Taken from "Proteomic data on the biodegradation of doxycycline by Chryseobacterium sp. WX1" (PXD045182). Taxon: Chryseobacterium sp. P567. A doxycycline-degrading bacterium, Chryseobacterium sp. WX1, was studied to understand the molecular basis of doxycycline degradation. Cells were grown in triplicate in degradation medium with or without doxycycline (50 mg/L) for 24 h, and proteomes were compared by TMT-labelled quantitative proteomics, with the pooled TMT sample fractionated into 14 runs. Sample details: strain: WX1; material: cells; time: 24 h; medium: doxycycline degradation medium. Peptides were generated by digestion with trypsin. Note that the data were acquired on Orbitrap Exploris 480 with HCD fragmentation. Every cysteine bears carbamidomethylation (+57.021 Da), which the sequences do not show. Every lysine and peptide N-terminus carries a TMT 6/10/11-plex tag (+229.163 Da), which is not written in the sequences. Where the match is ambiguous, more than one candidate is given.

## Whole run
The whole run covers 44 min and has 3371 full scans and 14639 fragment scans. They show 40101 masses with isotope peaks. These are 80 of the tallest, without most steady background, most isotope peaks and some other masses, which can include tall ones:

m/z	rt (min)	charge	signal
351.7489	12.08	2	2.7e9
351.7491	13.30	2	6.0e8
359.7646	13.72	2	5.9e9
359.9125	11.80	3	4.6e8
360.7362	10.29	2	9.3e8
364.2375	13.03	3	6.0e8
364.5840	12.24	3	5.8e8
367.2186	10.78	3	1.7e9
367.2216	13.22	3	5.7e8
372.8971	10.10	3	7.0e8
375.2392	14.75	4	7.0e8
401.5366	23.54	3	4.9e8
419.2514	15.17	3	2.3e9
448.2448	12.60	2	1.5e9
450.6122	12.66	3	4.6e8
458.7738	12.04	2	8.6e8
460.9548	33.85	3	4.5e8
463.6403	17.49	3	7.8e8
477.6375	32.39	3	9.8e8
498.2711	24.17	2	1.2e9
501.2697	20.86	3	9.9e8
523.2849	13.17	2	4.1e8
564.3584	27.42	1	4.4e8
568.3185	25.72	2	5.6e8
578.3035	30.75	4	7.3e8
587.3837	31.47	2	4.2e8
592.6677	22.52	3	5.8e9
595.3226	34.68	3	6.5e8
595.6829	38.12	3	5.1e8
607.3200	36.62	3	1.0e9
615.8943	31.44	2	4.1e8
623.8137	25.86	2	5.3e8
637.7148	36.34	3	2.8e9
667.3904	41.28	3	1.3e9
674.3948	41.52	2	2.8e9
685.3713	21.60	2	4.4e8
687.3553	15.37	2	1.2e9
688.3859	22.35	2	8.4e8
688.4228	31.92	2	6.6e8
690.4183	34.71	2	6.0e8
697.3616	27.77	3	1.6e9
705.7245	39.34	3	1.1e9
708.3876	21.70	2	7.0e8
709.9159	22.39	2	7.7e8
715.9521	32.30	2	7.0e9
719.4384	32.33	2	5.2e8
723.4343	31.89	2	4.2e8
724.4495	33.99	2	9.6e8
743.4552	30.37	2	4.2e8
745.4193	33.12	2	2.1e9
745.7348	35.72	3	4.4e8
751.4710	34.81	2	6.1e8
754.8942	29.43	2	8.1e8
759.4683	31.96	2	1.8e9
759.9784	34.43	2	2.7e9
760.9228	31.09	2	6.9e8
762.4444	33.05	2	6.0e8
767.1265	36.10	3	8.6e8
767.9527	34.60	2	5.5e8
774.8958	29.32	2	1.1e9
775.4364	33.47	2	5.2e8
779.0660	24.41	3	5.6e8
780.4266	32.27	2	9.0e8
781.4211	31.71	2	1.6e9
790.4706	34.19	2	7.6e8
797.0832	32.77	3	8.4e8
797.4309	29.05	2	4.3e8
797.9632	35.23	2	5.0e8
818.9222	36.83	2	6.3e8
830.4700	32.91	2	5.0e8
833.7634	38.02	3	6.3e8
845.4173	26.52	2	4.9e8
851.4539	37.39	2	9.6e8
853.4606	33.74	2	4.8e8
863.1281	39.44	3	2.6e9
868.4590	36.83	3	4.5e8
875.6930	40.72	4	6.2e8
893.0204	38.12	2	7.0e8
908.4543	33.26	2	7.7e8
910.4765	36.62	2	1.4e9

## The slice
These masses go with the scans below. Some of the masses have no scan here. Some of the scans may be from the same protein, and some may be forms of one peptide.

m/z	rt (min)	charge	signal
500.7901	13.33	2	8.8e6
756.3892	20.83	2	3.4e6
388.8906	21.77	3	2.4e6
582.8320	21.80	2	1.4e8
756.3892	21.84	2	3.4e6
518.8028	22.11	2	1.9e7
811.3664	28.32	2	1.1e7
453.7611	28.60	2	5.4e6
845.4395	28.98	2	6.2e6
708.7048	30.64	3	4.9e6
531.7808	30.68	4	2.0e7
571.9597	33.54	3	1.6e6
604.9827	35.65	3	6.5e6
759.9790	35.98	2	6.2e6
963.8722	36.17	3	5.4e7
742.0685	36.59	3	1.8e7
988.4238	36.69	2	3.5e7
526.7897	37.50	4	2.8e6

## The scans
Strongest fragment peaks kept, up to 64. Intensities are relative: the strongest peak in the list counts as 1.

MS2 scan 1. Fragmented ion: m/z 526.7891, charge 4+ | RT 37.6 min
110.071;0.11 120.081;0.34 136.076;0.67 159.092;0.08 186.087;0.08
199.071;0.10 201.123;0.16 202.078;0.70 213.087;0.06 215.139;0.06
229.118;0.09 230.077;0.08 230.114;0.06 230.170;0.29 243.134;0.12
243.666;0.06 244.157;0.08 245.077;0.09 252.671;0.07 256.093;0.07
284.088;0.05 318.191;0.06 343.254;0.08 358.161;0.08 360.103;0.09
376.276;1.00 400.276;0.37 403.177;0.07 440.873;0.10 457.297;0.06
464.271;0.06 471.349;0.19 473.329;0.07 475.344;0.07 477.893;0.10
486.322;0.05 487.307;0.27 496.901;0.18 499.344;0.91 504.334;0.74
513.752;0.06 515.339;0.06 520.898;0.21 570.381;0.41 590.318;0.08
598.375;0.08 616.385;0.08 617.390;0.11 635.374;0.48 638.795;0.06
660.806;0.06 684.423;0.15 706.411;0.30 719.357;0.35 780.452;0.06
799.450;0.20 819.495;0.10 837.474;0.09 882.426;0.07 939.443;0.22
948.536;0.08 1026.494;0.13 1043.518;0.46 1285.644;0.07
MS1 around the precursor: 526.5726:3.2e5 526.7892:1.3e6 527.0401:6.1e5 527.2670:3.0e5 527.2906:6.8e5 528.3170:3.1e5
Possible identities:
#1 LGVANDEDIELAMQK - toss-up
#2 LGVANDEDLELAMQK - toss-up
I/L variants: identical fragment masses.
From: 3-hydroxybutyryl-CoA dehydrogenase (EU348_20055, A0A411DSK1, Chryseobacterium indologenes)
Assignments under the best match:
m/z 376.276: y1
m/z 504.334: y2
m/z 252.671: y2++
m/z 635.374: y3
m/z 318.191: y3++
m/z 706.411: y4
m/z 819.495: y5
m/z 948.536: y6
m/z 343.254: b1
m/z 400.276: b2
m/z 499.344: b3
m/z 570.381: b4
m/z 684.423: b5
m/z 799.450: b6
m/z 1043.518: b8
m/z 1285.644: b10
m/z 486.322: y2-H2O
m/z 487.307: y2-NH3
m/z 244.157: y2-NH3++
m/z 1026.494: b8-NH3
m/z 471.349: a3
m/z 186.087: int AN
m/z 201.123: int DI-CO
m/z 215.139: int IE-CO
m/z 229.118: int DI
m/z 230.077: int ND
m/z 243.134: int IE
m/z 245.077: int DE
m/z 358.161: int EDI
m/z 360.103: int DED
m/z 230.170: whole tag

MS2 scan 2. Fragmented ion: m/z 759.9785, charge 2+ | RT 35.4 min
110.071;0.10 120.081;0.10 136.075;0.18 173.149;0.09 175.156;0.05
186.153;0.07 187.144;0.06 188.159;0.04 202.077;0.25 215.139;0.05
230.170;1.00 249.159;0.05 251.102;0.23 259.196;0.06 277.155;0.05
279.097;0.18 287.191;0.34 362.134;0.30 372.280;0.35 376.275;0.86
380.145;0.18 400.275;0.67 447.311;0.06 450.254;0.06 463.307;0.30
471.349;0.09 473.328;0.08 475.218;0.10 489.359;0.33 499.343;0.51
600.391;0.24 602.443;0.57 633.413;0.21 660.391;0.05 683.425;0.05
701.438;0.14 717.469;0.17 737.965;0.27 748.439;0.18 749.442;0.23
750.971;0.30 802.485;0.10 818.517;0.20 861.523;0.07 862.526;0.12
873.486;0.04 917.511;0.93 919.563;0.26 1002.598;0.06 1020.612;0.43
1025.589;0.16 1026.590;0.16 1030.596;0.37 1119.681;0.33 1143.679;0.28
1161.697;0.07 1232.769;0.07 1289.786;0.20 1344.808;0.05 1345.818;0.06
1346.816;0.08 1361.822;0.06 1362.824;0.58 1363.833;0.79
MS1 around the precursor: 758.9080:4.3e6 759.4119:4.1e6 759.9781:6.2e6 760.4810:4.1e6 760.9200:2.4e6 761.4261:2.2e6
Possible identities:
#1 GIVTTTDILK - near certain
From: CBS domain-containing protein (EU348_01205, A0A411DHM5, Chryseobacterium indologenes)
Assignments:
m/z 376.275: y1
m/z 489.359: y2
m/z 602.443: y3
m/z 717.469: y4
m/z 818.517: y5
m/z 919.563: y6
m/z 1020.612: y7
m/z 1119.681: y8
m/z 1232.769: y9
m/z 287.191: b1
m/z 400.275: b2
m/z 499.343: b3
m/z 600.391: b4
m/z 701.438: b5
m/z 802.485: b6
m/z 917.511: b7
m/z 1030.596: b8
m/z 1143.679: b9
m/z 1002.598: y7-H2O
m/z 683.425: b5-H2O
m/z 259.196: a1
m/z 372.280: a2
m/z 471.349: a3
m/z 750.971: parent-H2O++
m/z 230.170: whole tag

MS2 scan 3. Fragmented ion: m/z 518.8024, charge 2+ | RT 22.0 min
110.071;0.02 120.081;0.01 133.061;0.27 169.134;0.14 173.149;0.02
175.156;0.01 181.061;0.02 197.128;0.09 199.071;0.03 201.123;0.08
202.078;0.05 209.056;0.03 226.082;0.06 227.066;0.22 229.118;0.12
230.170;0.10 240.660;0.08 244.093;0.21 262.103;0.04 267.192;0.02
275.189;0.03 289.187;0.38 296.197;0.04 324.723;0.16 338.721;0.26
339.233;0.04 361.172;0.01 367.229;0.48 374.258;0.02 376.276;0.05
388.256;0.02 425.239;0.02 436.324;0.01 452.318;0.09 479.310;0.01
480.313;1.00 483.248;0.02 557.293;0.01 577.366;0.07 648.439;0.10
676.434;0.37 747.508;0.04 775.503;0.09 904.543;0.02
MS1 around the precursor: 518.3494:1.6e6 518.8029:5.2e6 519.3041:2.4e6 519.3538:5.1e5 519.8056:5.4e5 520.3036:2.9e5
Possible identities:
#1 HIPVVEN - near certain
From: CBS domain-containing protein (EU348_01205, A0A411DHM5, Chryseobacterium indologenes)
Assignments:
m/z 133.061: y1
m/z 262.103: y2
m/z 361.172: y3
m/z 557.293: y5
m/z 367.229: b1
m/z 480.313: b2
m/z 577.366: b3
m/z 676.434: b4
m/z 338.721: b4++
m/z 775.503: b5
m/z 388.256: b5++
m/z 904.543: b6
m/z 244.093: y2-H2O
m/z 339.233: a1
m/z 452.318: a2
m/z 648.439: a4
m/z 747.508: a5
m/z 169.134: int PV-CO
m/z 197.128: int PV
m/z 201.123: int VE-CO
m/z 229.118: int VE
m/z 296.197: int PVV
m/z 425.239: int PVVE
m/z 110.071: immonium H
m/z 230.170: whole tag

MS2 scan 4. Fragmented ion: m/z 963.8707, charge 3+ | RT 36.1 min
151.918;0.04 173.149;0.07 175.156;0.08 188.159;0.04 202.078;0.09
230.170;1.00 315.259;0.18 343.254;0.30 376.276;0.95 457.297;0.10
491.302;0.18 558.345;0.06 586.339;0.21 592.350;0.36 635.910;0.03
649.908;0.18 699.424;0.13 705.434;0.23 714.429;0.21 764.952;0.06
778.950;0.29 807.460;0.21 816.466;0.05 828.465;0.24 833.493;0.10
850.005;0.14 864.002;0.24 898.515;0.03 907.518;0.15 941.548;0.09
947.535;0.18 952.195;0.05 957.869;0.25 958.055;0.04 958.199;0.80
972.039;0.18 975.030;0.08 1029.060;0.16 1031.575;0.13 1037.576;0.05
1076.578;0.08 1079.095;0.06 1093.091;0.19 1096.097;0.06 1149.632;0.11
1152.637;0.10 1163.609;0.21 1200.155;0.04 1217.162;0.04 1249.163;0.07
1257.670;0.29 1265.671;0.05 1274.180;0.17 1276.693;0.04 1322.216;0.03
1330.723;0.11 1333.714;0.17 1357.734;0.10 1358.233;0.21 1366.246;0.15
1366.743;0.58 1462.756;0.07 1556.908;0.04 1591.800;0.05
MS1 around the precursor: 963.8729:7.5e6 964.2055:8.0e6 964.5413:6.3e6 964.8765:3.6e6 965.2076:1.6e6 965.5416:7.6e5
Possible identities:
#1 INELELKEEGLSENQLTDK - near certain
From: DUF349 domain-containing protein (EU348_14245, A0A411DPI9, Chryseobacterium indologenes)
Assignments:
m/z 376.276: y1
m/z 491.302: y2
m/z 592.350: y3
m/z 705.434: y4
m/z 833.493: y5
m/z 947.535: y6
m/z 1076.578: y7
m/z 1163.609: y8
m/z 1276.693: y9
m/z 1333.714: y10
m/z 1462.756: y11
m/z 1591.800: y12
m/z 975.030: y13++
m/z 1031.575: y14++
m/z 1096.097: y15++
m/z 1152.637: y16++
m/z 1217.162: y17++
m/z 1274.180: y18++
m/z 343.254: b1
m/z 457.297: b2
m/z 586.339: b3
m/z 699.424: b4
m/z 828.465: b5
m/z 941.548: b6
m/z 649.908: b7++
m/z 714.429: b8++
m/z 778.950: b9++
m/z 807.460: b10++
m/z 864.002: b11++
m/z 907.518: b12++
m/z 972.039: b13++
m/z 1029.060: b14++
m/z 1093.091: b15++
m/z 1149.632: b16++
m/z 1200.155: b17++
m/z 1257.670: b18++
m/z 816.466: y5-NH3
m/z 1265.671: y18-NH3++
m/z 898.515: b12-H2O++
m/z 1249.163: b18-NH3++
m/z 315.259: a1
m/z 558.345: a3
m/z 957.869: parent-H2O+++
m/z 958.199: parent-NH3+++
m/z 230.170: whole tag

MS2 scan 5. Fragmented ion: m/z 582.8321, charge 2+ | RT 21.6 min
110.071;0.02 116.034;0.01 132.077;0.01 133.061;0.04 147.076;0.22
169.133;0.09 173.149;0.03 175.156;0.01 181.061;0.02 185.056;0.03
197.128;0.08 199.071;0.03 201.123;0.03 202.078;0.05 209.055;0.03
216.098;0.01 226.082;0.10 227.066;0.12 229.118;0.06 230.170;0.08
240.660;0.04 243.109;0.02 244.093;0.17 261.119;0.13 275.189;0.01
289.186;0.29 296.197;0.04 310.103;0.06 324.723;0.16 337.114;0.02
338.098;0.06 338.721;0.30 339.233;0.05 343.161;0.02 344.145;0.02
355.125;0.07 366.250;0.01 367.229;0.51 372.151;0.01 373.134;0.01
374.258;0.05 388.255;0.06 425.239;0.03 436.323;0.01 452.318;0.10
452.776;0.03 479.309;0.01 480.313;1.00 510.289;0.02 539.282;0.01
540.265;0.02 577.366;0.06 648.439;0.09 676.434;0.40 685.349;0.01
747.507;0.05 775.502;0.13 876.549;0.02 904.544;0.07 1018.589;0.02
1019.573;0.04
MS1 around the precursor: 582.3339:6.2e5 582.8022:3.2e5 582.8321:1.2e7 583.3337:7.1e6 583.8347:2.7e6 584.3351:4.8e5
Relative to scan 3, this peptide measures about 128.06 Da heavier. The peaks in common include scan 3's b1, b2, b3, b4, b4++, b5, b5++ and b6. Shifted by that mass: that scan's y1 to 261.119 (y2 here), y5 to 685.349 (y6 here).
Possible identities:
#1 HIPVVENQ - near certain
From: CBS domain-containing protein (EU348_01205, A0A411DHM5, Chryseobacterium indologenes)
Assignments:
m/z 147.076: y1
m/z 261.119: y2
m/z 685.349: y6
m/z 367.229: b1
m/z 480.313: b2
m/z 577.366: b3
m/z 676.434: b4
m/z 338.721: b4++
m/z 775.502: b5
m/z 388.255: b5++
m/z 904.544: b6
m/z 452.776: b6++
m/z 1018.589: b7
m/z 243.109: y2-H2O
m/z 244.093: y2-NH3
m/z 372.151: y3-H2O
m/z 373.134: y3-NH3
m/z 339.233: a1
m/z 452.318: a2
m/z 648.439: a4
m/z 747.507: a5
m/z 876.549: a6
m/z 169.133: int PV-CO
m/z 197.128: int PV
m/z 201.123: int VE-CO
m/z 229.118: int VE
m/z 296.197: int PVV
m/z 343.161: int VEN
m/z 425.239: int PVVE
m/z 539.282: int PVVEN
m/z 110.071: immonium H
m/z 230.170: whole tag

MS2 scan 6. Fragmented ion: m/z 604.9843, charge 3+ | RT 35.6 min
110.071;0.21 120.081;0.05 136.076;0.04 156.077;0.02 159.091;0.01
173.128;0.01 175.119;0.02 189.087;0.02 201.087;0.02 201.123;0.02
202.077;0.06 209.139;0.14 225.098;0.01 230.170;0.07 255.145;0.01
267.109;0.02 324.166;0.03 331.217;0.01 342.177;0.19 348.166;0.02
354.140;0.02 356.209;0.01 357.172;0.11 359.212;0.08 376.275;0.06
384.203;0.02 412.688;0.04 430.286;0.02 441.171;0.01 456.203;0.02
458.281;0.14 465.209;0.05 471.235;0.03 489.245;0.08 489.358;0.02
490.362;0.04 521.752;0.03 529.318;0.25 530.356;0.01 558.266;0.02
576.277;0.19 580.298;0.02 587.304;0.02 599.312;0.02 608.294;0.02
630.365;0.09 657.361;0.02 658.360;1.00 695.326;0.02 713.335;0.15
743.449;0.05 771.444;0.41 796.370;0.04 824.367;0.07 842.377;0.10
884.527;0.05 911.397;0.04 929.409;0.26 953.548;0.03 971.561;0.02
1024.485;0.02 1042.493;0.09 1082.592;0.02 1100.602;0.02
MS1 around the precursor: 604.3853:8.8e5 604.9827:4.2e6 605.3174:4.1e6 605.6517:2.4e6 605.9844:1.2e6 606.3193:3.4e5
Possible identities:
#1 EVAEILSEHSFHSV - near certain
From: CBS domain-containing protein (EU348_01205, A0A411DHM5, Chryseobacterium indologenes)
Assignments:
m/z 342.177: y3
m/z 489.245: y4
m/z 576.277: y5
m/z 713.335: y6
m/z 357.172: y6++
m/z 842.377: y7
m/z 929.409: y8
m/z 465.209: y8++
m/z 1042.493: y9
m/z 521.752: y9++
m/z 359.212: b1
m/z 458.281: b2
m/z 529.318: b3
m/z 658.360: b4
m/z 771.444: b5
m/z 884.527: b6
m/z 971.561: b7
m/z 1100.602: b8
m/z 324.166: y3-H2O
m/z 471.235: y4-H2O
m/z 558.266: y5-H2O
m/z 695.326: y6-H2O
m/z 348.166: y6-H2O++
m/z 824.367: y7-H2O
m/z 412.688: y7-H2O++
m/z 911.397: y8-H2O
m/z 456.203: y8-H2O++
m/z 1024.485: y9-H2O
m/z 953.548: b7-H2O
m/z 1082.592: b8-H2O
m/z 331.217: a1
m/z 430.286: a2
m/z 630.365: a4
m/z 743.449: a5
m/z 599.312: parent-NH3+++
m/z 173.128: int LS-CO
m/z 201.087: int AE
m/z 201.123: int LS
m/z 225.098: int HS
m/z 267.109: int EH
m/z 354.140: int SEH
m/z 441.171: int SEHS
m/z 110.071: immonium H
m/z 120.081: immonium F
m/z 230.170: whole tag

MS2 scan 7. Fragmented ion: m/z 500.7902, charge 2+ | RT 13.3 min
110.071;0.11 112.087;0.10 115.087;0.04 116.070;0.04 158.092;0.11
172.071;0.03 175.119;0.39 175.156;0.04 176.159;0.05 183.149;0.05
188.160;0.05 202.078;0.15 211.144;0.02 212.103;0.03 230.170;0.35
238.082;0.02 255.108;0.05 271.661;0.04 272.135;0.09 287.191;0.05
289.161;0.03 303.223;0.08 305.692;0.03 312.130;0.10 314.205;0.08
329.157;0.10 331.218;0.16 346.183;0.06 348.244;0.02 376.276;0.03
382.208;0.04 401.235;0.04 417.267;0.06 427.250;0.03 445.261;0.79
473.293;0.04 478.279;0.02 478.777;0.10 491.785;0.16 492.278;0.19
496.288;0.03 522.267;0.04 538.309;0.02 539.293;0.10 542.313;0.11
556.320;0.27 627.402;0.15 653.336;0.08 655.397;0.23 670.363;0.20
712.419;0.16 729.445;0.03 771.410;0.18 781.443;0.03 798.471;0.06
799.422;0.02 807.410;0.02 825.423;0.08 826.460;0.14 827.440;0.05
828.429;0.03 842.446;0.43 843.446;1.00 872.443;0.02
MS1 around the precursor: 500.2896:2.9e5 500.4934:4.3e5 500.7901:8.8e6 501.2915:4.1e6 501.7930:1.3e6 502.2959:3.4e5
Possible identities:
#1 TNPIGNR - near certain
From: Small ribosomal subunit protein uS3 (rpsC, A0A1Z3W7F5, Chryseobacterium indologenes)
Assignments:
m/z 175.119: y1
m/z 289.161: y2
m/z 346.183: y3
m/z 556.320: y5
m/z 670.363: y6
m/z 331.218: b1
m/z 445.261: b2
m/z 542.313: b3
m/z 655.397: b4
m/z 712.419: b5
m/z 826.460: b6
m/z 158.092: y1-NH3
m/z 272.135: y2-NH3
m/z 329.157: y3-NH3
m/z 539.293: y5-NH3
m/z 653.336: y6-NH3
m/z 427.250: b2-H2O
m/z 303.223: a1
m/z 417.267: a2
m/z 627.402: a4
m/z 798.471: a6
m/z 491.785: parent-H2O++
m/z 492.278: parent-NH3++
m/z 172.071: int GN
m/z 183.149: int PI-CO
m/z 211.144: int PI
m/z 212.103: int NP
m/z 382.208: int NPIG
m/z 112.087: immonium R-NH3
m/z 230.170: whole tag

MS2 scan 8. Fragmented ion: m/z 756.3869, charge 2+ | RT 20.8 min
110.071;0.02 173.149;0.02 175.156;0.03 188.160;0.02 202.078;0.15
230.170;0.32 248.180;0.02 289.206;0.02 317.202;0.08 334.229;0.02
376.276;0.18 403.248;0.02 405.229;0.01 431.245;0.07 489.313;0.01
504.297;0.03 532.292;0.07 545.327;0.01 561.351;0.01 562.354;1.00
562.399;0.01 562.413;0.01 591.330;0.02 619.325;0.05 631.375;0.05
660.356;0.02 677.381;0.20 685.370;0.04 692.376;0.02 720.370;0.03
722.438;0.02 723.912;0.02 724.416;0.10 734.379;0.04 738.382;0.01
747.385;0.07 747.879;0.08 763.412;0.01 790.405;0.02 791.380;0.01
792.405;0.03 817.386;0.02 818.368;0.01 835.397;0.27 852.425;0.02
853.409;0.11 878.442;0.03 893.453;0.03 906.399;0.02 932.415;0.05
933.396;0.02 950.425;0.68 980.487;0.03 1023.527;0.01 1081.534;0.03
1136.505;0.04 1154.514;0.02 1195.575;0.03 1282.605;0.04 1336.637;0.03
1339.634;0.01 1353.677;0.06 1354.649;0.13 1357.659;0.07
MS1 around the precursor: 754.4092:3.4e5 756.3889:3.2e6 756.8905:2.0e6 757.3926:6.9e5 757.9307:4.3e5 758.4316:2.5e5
Possible identities:
#1 SNTSTDN(deam)WK - near certain
From: DUF349 domain-containing protein (EU348_14245, A0A411DPI9, Chryseobacterium indologenes)
Assignments:
m/z 376.276: y1
m/z 562.354: y2
m/z 677.381: y3
m/z 792.405: y4
m/z 893.453: y5
m/z 980.487: y6
m/z 1081.534: y7
m/z 1195.575: y8
m/z 317.202: b1
m/z 431.245: b2
m/z 532.292: b3
m/z 619.325: b4
m/z 720.370: b5
m/z 835.397: b6
m/z 950.425: b7
m/z 1136.505: b8
m/z 545.327: y2-NH3
m/z 660.356: y3-NH3
m/z 817.386: b6-H2O
m/z 818.368: b6-NH3
m/z 932.415: b7-H2O
m/z 933.396: b7-NH3
m/z 289.206: a1
m/z 403.248: a2
m/z 504.297: a3
m/z 591.330: a4
m/z 692.376: a5
m/z 747.385: parent-H2O++
m/z 747.879: parent-NH3++
m/z 230.170: whole tag

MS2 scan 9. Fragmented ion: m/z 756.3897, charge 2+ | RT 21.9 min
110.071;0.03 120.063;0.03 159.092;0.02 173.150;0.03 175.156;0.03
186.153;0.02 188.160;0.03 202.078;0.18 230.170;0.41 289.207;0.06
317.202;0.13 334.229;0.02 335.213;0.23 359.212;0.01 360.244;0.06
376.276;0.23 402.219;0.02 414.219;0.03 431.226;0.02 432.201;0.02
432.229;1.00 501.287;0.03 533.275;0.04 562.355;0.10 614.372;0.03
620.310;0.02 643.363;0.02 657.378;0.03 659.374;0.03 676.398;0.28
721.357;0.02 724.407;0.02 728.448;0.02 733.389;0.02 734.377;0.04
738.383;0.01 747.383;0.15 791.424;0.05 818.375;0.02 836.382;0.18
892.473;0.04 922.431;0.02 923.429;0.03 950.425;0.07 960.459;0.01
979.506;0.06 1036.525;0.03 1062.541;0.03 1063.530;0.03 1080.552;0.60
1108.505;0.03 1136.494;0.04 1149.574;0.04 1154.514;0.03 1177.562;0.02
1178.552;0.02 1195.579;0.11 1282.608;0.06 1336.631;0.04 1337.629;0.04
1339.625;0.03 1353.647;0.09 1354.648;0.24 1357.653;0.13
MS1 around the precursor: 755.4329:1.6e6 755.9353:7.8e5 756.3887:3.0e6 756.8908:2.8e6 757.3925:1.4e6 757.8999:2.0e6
The same precursor as scan 8. A modification may sit on another residue here, which would move the fragments between the two sites. The peaks in common include that scan's b1, b7, y1, y2 and y8.
Possible identities:
#1 SN(deam)TSTDNWK - near certain
From: DUF349 domain-containing protein (EU348_14245, A0A411DPI9, Chryseobacterium indologenes)
Assignments:
m/z 376.276: y1
m/z 562.355: y2
m/z 676.398: y3
m/z 791.424: y4
m/z 892.473: y5
m/z 979.506: y6
m/z 1080.552: y7
m/z 1195.579: y8
m/z 317.202: b1
m/z 432.229: b2
m/z 533.275: b3
m/z 620.310: b4
m/z 721.357: b5
m/z 836.382: b6
m/z 950.425: b7
m/z 659.374: y3-NH3
m/z 1062.541: y7-H2O
m/z 1063.530: y7-NH3
m/z 1177.562: y8-H2O
m/z 1178.552: y8-NH3
m/z 414.219: b2-H2O
m/z 818.375: b6-H2O
m/z 289.207: a1
m/z 922.431: a7
m/z 747.383: parent-H2O++
m/z 159.092: immonium W
m/z 230.170: whole tag

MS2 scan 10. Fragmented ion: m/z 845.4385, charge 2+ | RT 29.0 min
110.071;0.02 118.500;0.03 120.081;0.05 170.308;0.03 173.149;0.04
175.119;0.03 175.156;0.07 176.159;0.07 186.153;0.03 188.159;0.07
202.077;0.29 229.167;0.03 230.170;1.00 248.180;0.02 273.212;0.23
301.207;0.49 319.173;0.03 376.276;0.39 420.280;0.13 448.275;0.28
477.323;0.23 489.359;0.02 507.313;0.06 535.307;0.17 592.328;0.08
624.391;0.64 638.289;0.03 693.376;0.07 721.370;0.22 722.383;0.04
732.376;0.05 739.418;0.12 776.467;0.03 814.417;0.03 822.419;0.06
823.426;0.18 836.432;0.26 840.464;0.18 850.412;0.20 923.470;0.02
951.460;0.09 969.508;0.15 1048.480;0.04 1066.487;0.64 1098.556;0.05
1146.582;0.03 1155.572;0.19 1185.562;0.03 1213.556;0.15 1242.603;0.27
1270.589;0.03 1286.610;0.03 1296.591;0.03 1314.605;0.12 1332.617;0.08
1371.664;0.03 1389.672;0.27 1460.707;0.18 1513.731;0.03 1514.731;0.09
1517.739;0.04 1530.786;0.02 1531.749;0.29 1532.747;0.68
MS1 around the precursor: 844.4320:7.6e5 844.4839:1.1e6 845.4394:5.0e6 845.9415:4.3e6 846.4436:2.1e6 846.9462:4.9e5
Possible identities:
#1 AFSGEETDFTK - near certain
From: Multidrug-efflux transporter (EG352_12580, A0AAD0YUG3, Chryseobacterium indologenes)
Assignments:
m/z 376.276: y1
m/z 477.323: y2
m/z 624.391: y3
m/z 739.418: y4
m/z 840.464: y5
m/z 969.508: y6
m/z 1098.556: y7
m/z 1155.572: y8
m/z 1242.603: y9
m/z 1389.672: y10
m/z 301.207: b1
m/z 448.275: b2
m/z 535.307: b3
m/z 592.328: b4
m/z 721.370: b5
m/z 850.412: b6
m/z 951.460: b7
m/z 1066.487: b8
m/z 1213.556: b9
m/z 1314.605: b10
m/z 1371.664: y10-H2O
m/z 1048.480: b8-H2O
m/z 1296.591: b10-H2O
m/z 273.212: a1
m/z 420.280: a2
m/z 507.313: a3
m/z 693.376: a5
m/z 822.419: a6
m/z 923.470: a7
m/z 1185.562: a9
m/z 1286.610: a10
m/z 836.432: parent-H2O++
m/z 120.081: immonium F
m/z 230.170: whole tag

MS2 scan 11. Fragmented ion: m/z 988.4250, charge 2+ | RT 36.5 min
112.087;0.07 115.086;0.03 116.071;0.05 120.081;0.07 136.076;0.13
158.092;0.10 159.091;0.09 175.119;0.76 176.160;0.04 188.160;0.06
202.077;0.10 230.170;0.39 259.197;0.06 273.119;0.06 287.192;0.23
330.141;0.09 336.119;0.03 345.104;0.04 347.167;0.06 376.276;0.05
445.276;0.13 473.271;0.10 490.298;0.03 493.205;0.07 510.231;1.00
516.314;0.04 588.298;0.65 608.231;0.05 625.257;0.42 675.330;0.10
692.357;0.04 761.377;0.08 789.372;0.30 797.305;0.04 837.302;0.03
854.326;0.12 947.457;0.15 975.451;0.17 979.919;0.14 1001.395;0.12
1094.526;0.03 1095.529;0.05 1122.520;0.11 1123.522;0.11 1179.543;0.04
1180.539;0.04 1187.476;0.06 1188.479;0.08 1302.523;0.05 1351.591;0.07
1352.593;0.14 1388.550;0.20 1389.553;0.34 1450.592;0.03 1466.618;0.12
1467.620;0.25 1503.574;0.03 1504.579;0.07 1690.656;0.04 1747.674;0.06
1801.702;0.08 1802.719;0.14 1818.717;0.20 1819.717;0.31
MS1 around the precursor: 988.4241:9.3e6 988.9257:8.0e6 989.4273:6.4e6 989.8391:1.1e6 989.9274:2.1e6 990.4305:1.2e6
Possible identities:
#1 GWDSNWFGGN(deam)DYGDR - near certain
From: Small ribosomal subunit protein uS3 (rpsC, A0A1Z3W7F5, Chryseobacterium indologenes)
Assignments:
m/z 175.119: y1
m/z 347.167: y3
m/z 510.231: y4
m/z 625.257: y5
m/z 797.305: y7
m/z 854.326: y8
m/z 1001.395: y9
m/z 1187.476: y10
m/z 1388.550: y12
m/z 1503.574: y13
m/z 287.192: b1
m/z 473.271: b2
m/z 588.298: b3
m/z 675.330: b4
m/z 789.372: b5
m/z 975.451: b6
m/z 1122.520: b7
m/z 1179.543: b8
m/z 1351.591: b10
m/z 1466.618: b11
m/z 158.092: y1-NH3
m/z 273.119: y2-NH3
m/z 330.141: y3-NH3
m/z 493.205: y4-NH3
m/z 608.231: y5-NH3
m/z 837.302: y8-NH3
m/z 259.197: a1
m/z 445.276: a2
m/z 761.377: a5
m/z 947.457: a6
m/z 1094.526: a7
m/z 979.919: parent-NH3++
m/z 336.119: int DYG
m/z 345.104: int GGN(deam)D
m/z 112.087: immonium R-NH3
m/z 120.081: immonium F
m/z 136.076: immonium Y
m/z 159.091: immonium W
m/z 230.170: whole tag
m/z 1123.522: b7 13C
m/z 1180.539: b8 13C
m/z 1188.479: y10 13C

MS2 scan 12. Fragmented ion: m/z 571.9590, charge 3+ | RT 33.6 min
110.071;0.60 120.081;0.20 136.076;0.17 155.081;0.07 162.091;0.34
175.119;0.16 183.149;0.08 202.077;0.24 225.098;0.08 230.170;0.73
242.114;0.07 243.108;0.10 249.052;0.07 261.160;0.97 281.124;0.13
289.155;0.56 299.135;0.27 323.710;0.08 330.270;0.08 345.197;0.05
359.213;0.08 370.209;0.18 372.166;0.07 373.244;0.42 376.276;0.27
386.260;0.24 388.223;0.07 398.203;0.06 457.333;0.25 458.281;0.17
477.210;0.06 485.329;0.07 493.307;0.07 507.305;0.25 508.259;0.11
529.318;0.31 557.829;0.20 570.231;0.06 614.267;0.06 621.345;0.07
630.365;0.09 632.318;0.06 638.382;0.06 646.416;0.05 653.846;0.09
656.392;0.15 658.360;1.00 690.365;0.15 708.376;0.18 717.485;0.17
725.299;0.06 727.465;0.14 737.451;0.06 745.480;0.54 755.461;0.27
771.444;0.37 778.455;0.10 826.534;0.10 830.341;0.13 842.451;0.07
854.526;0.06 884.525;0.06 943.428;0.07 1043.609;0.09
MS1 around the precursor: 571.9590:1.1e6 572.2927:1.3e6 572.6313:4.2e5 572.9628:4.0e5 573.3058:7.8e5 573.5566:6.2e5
Compared with scan 6, the neutral mass is about 99.08 Da lighter. Shared peaks include scan 6's b1, b2, b3, b4, b5 and b6. Shifted by that mass: that scan's y3 to 243.108 (y2 here), y5 to 477.210 (y4 here), y6 to 614.267 (y5 here), y8 to 830.341 (y7 here), y9 to 943.428 (y8 here).
Possible identities:
#1 EVAEILSEHSFHS - near certain
From: CBS domain-containing protein (EU348_01205, A0A411DHM5, Chryseobacterium indologenes)
Assignments:
m/z 243.108: y2
m/z 477.210: y4
m/z 614.267: y5
m/z 830.341: y7
m/z 943.428: y8
m/z 359.213: b1
m/z 458.281: b2
m/z 529.318: b3
m/z 658.360: b4
m/z 771.444: b5
m/z 884.525: b6
m/z 225.098: y2-H2O
m/z 372.166: y3-H2O
m/z 725.299: y6-H2O
m/z 653.846: b10-H2O++
m/z 630.365: a4
m/z 110.071: immonium H
m/z 120.081: immonium F
m/z 230.170: whole tag

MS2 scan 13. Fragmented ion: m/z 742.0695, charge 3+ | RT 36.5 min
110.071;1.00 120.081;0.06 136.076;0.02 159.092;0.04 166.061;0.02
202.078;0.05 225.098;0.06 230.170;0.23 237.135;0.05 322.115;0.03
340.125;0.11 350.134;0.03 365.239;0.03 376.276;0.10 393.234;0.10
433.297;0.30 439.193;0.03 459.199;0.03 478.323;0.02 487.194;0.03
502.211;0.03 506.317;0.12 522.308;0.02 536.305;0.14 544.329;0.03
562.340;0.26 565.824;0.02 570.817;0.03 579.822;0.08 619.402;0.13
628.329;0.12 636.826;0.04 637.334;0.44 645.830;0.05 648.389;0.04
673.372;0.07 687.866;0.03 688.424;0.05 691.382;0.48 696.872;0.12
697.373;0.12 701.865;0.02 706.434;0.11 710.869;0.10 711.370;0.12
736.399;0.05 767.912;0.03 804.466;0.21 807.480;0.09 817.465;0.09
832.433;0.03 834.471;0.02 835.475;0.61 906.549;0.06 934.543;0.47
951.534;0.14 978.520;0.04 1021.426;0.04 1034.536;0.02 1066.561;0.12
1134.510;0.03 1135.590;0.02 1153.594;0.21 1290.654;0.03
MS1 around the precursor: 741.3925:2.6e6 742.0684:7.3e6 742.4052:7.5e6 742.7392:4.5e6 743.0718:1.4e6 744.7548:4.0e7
Possible identities:
#1 YILSEVHSDFIEEGK - near certain
From: DUF4286 family protein (EU348_02735, A0A411DID8, Chryseobacterium indologenes)
Assignments:
m/z 376.276: y1
m/z 433.297: y2
m/z 562.340: y3
m/z 691.382: y4
m/z 804.466: y5
m/z 951.534: y6
m/z 1066.561: y7
m/z 1153.594: y8
m/z 1290.654: y9
m/z 645.830: y9++
m/z 393.234: b1
m/z 506.317: b2
m/z 619.402: b3
m/z 706.434: b4
m/z 835.475: b5
m/z 934.543: b6
m/z 536.305: b7++
m/z 579.822: b8++
m/z 637.334: b9++
m/z 710.869: b10++
m/z 544.329: y3-H2O
m/z 673.372: y4-H2O
m/z 1135.590: y8-H2O
m/z 636.826: y9-H2O++
m/z 688.424: b4-H2O
m/z 817.465: b5-H2O
m/z 570.817: b8-H2O++
m/z 628.329: b9-H2O++
m/z 701.865: b10-H2O++
m/z 365.239: a1
m/z 478.323: a2
m/z 807.480: a5
m/z 906.549: a6
m/z 736.399: parent-NH3+++
m/z 225.098: int HS
m/z 237.135: int VH
m/z 322.115: int HSD-H2O
m/z 340.125: int HSD
m/z 350.134: int SDF
m/z 439.193: int VHSD
m/z 487.194: int HSDF
m/z 110.071: immonium H
m/z 120.081: immonium F
m/z 136.076: immonium Y
m/z 230.170: whole tag
m/z 711.370: b10++ 13C

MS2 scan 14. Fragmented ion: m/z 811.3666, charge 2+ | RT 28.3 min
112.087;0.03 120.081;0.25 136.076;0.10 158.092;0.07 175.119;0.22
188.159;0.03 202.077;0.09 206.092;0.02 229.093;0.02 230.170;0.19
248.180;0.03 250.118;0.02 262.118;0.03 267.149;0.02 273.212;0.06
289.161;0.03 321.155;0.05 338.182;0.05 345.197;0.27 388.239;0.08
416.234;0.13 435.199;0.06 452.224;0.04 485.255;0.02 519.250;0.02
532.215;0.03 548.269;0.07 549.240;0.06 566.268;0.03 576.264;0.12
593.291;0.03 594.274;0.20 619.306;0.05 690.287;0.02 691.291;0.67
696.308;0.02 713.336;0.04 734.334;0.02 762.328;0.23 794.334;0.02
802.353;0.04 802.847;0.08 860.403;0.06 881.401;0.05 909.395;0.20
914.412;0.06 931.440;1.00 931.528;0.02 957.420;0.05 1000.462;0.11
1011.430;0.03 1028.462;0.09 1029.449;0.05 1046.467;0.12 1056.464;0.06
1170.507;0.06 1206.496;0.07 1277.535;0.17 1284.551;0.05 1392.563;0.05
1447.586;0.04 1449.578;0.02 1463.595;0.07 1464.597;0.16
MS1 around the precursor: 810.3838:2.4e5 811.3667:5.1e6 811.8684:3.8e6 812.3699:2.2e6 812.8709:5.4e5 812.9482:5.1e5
Possible identities:
#1 DACN(deam)AFFNNYR - near certain
From: DUF349 domain-containing protein (EU348_14245, A0A411DPI9, Chryseobacterium indologenes)
Assignments:
m/z 175.119: y1
m/z 338.182: y2
m/z 452.224: y3
m/z 566.268: y4
m/z 713.336: y5
m/z 860.403: y6
m/z 931.440: y7
m/z 1046.467: y8
m/z 1206.496: y9
m/z 1277.535: y10
m/z 345.197: b1
m/z 416.234: b2
m/z 576.264: b3
m/z 691.291: b4
m/z 762.328: b5
m/z 909.395: b6
m/z 1056.464: b7
m/z 1170.507: b8
m/z 1284.551: b9
m/z 158.092: y1-NH3
m/z 321.155: y2-NH3
m/z 435.199: y3-NH3
m/z 549.240: y4-NH3
m/z 696.308: y5-NH3
m/z 914.412: y7-NH3
m/z 1029.449: y8-NH3
m/z 388.239: a2
m/z 548.269: a3
m/z 734.334: a5
m/z 881.401: a6
m/z 802.353: parent-H2O++
m/z 802.847: parent-NH3++
m/z 229.093: int NN
m/z 262.118: int FN
m/z 112.087: immonium R-NH3
m/z 120.081: immonium F
m/z 136.076: immonium Y
m/z 230.170: whole tag

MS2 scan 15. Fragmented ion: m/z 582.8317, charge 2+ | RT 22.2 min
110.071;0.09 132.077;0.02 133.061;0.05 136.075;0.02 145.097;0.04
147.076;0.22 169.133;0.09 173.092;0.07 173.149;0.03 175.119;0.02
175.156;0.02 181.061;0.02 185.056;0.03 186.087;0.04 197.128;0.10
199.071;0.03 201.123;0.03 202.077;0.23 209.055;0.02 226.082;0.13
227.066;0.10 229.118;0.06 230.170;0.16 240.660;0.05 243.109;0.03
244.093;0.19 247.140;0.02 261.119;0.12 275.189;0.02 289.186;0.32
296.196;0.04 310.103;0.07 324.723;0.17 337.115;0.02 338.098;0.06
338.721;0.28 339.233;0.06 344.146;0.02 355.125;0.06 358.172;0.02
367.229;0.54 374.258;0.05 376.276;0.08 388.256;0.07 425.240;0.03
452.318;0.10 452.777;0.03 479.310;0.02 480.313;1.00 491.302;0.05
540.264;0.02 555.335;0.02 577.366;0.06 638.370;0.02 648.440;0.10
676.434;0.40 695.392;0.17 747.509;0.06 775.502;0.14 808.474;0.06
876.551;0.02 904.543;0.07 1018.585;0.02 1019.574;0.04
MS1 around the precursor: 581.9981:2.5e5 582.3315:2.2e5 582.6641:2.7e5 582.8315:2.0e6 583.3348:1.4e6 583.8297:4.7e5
The same precursor as scan 5. Shared peaks include that scan's b4++, b5, b5++, b6, b6++, b7, y1 and y2.
Possible identities:
#1 HIPVVENQ - near certain
From: CBS domain-containing protein (EU348_01205, A0A411DHM5, Chryseobacterium indologenes)
Assignments:
m/z 147.076: y1
m/z 261.119: y2
m/z 367.229: b1
m/z 480.313: b2
m/z 577.366: b3
m/z 676.434: b4
m/z 338.721: b4++
m/z 775.502: b5
m/z 388.256: b5++
m/z 904.543: b6
m/z 452.777: b6++
m/z 1018.585: b7
m/z 243.109: y2-H2O
m/z 244.093: y2-NH3
m/z 339.233: a1
m/z 452.318: a2
m/z 648.440: a4
m/z 747.509: a5
m/z 876.551: a6
m/z 169.133: int PV-CO
m/z 197.128: int PV
m/z 201.123: int VE-CO
m/z 229.118: int VE
m/z 296.196: int PVV
m/z 425.240: int PVVE
m/z 110.071: immonium H
m/z 230.170: whole tag

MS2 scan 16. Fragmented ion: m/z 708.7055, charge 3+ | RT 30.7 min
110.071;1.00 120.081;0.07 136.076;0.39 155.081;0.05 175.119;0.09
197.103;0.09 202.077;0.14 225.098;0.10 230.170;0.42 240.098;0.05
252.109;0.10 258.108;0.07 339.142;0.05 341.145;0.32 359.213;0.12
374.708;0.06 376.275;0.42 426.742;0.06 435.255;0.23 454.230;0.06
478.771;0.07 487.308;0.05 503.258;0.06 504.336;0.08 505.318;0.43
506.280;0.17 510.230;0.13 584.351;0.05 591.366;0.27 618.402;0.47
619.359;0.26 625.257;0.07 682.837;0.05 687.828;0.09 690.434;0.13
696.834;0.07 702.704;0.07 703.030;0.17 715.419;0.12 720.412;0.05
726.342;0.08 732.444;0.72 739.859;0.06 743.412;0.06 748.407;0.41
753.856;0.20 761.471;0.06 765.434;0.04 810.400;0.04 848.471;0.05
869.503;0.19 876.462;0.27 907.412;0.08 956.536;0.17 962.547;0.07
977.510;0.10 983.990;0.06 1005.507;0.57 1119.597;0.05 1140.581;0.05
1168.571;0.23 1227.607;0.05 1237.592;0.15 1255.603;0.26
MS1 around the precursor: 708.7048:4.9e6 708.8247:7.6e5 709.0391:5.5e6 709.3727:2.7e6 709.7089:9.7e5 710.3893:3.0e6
Possible identities:
#1 EFLEQEYSHNLEK - near certain
From: DUF349 domain-containing protein (EU348_14245, A0A411DPI9, Chryseobacterium indologenes)
Assignments:
m/z 376.275: y1
m/z 505.318: y2
m/z 618.402: y3
m/z 732.444: y4
m/z 869.503: y5
m/z 435.255: y5++
m/z 956.536: y6
m/z 478.771: y6++
m/z 1119.597: y7
m/z 359.213: b1
m/z 506.280: b2
m/z 619.359: b3
m/z 748.407: b4
m/z 876.462: b5
m/z 1005.507: b6
m/z 1168.571: b7
m/z 1255.603: b8
m/z 696.834: b9++
m/z 753.856: b10++
m/z 810.400: b11++
m/z 487.308: y2-H2O
m/z 715.419: y4-NH3
m/z 426.742: y5-NH3++
m/z 1237.592: b8-H2O
m/z 687.828: b9-H2O++
m/z 591.366: a3
m/z 720.412: a4
m/z 848.471: a5
m/z 977.510: a6
m/z 1140.581: a7
m/z 1227.607: a8
m/z 702.704: parent-H2O+++
m/z 703.030: parent-NH3+++
m/z 197.103: int SH-CO
m/z 225.098: int SH
m/z 240.098: int EQ-H2O
m/z 252.109: int HN
m/z 258.108: int EQ
m/z 339.142: int SHN
m/z 110.071: immonium H
m/z 120.081: immonium F
m/z 136.076: immonium Y
m/z 230.170: whole tag

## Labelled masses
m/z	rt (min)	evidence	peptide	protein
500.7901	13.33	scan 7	TNPIGNR	rpsC
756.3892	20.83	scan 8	SNTSTDN(deam)WK	DUF349 domain-containing protein (A0A411DPI9)
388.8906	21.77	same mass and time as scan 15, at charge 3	HIPVVENQ	CBS domain-containing protein (A0A411DHM5)
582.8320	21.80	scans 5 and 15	HIPVVENQ	CBS domain-containing protein (A0A411DHM5)
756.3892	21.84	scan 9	SN(deam)TSTDNWK	DUF349 domain-containing protein (A0A411DPI9)
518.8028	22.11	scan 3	HIPVVEN	CBS domain-containing protein (A0A411DHM5)
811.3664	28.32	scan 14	DACN(deam)AFFNNYR	DUF349 domain-containing protein (A0A411DPI9)
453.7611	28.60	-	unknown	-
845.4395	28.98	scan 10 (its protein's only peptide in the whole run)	AFSGEETDFTK	Multidrug-efflux transporter (A0AAD0YUG3) (rests on one peptide)
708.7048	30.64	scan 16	EFLEQEYSHNLEK	DUF349 domain-containing protein (A0A411DPI9)
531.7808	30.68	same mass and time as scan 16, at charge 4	EFLEQEYSHNLEK	DUF349 domain-containing protein (A0A411DPI9)
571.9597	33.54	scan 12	EVAEILSEHSFHS	CBS domain-containing protein (A0A411DHM5)
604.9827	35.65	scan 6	EVAEILSEHSFHSV	CBS domain-containing protein (A0A411DHM5)
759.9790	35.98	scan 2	GIVTTTDILK	CBS domain-containing protein (A0A411DHM5)
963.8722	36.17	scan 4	INELELKEEGLSENQLTDK	DUF349 domain-containing protein (A0A411DPI9)
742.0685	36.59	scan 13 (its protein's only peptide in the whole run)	YILSEVHSDFIEEGK	DUF4286 family protein (A0A411DID8) (rests on one peptide)
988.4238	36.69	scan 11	GWDSNWFGGN(deam)DYGDR	rpsC
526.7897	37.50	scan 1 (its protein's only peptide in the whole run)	LGVANDEDIELAMQK (I or L uncertain)	3-hydroxybutyryl-CoA dehydrogenase (A0A411DSK1) (rests on one peptide)

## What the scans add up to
- Scans 2, 3, 5, 6, 12 and 15: 5 peptides of CBS domain-containing protein (EU348_01205, A0A411DHM5, Chryseobacterium indologenes). These scans cover residues 38-45, 104-117 and 127-136 of its 142 residues.
- Scans 4, 8, 9, 14 and 16: 4 peptides of DUF349 domain-containing protein (EU348_14245, A0A411DPI9, Chryseobacterium indologenes). These scans cover residues 210-222, 434-444, 447-455 and 518-536 of its 599 residues.
- Scans 7 and 11: 2 peptides of Small ribosomal subunit protein uS3 (rpsC, A0A1Z3W7F5, Chryseobacterium indologenes). These scans cover residues 5-11 and 17-31 of its 249 residues.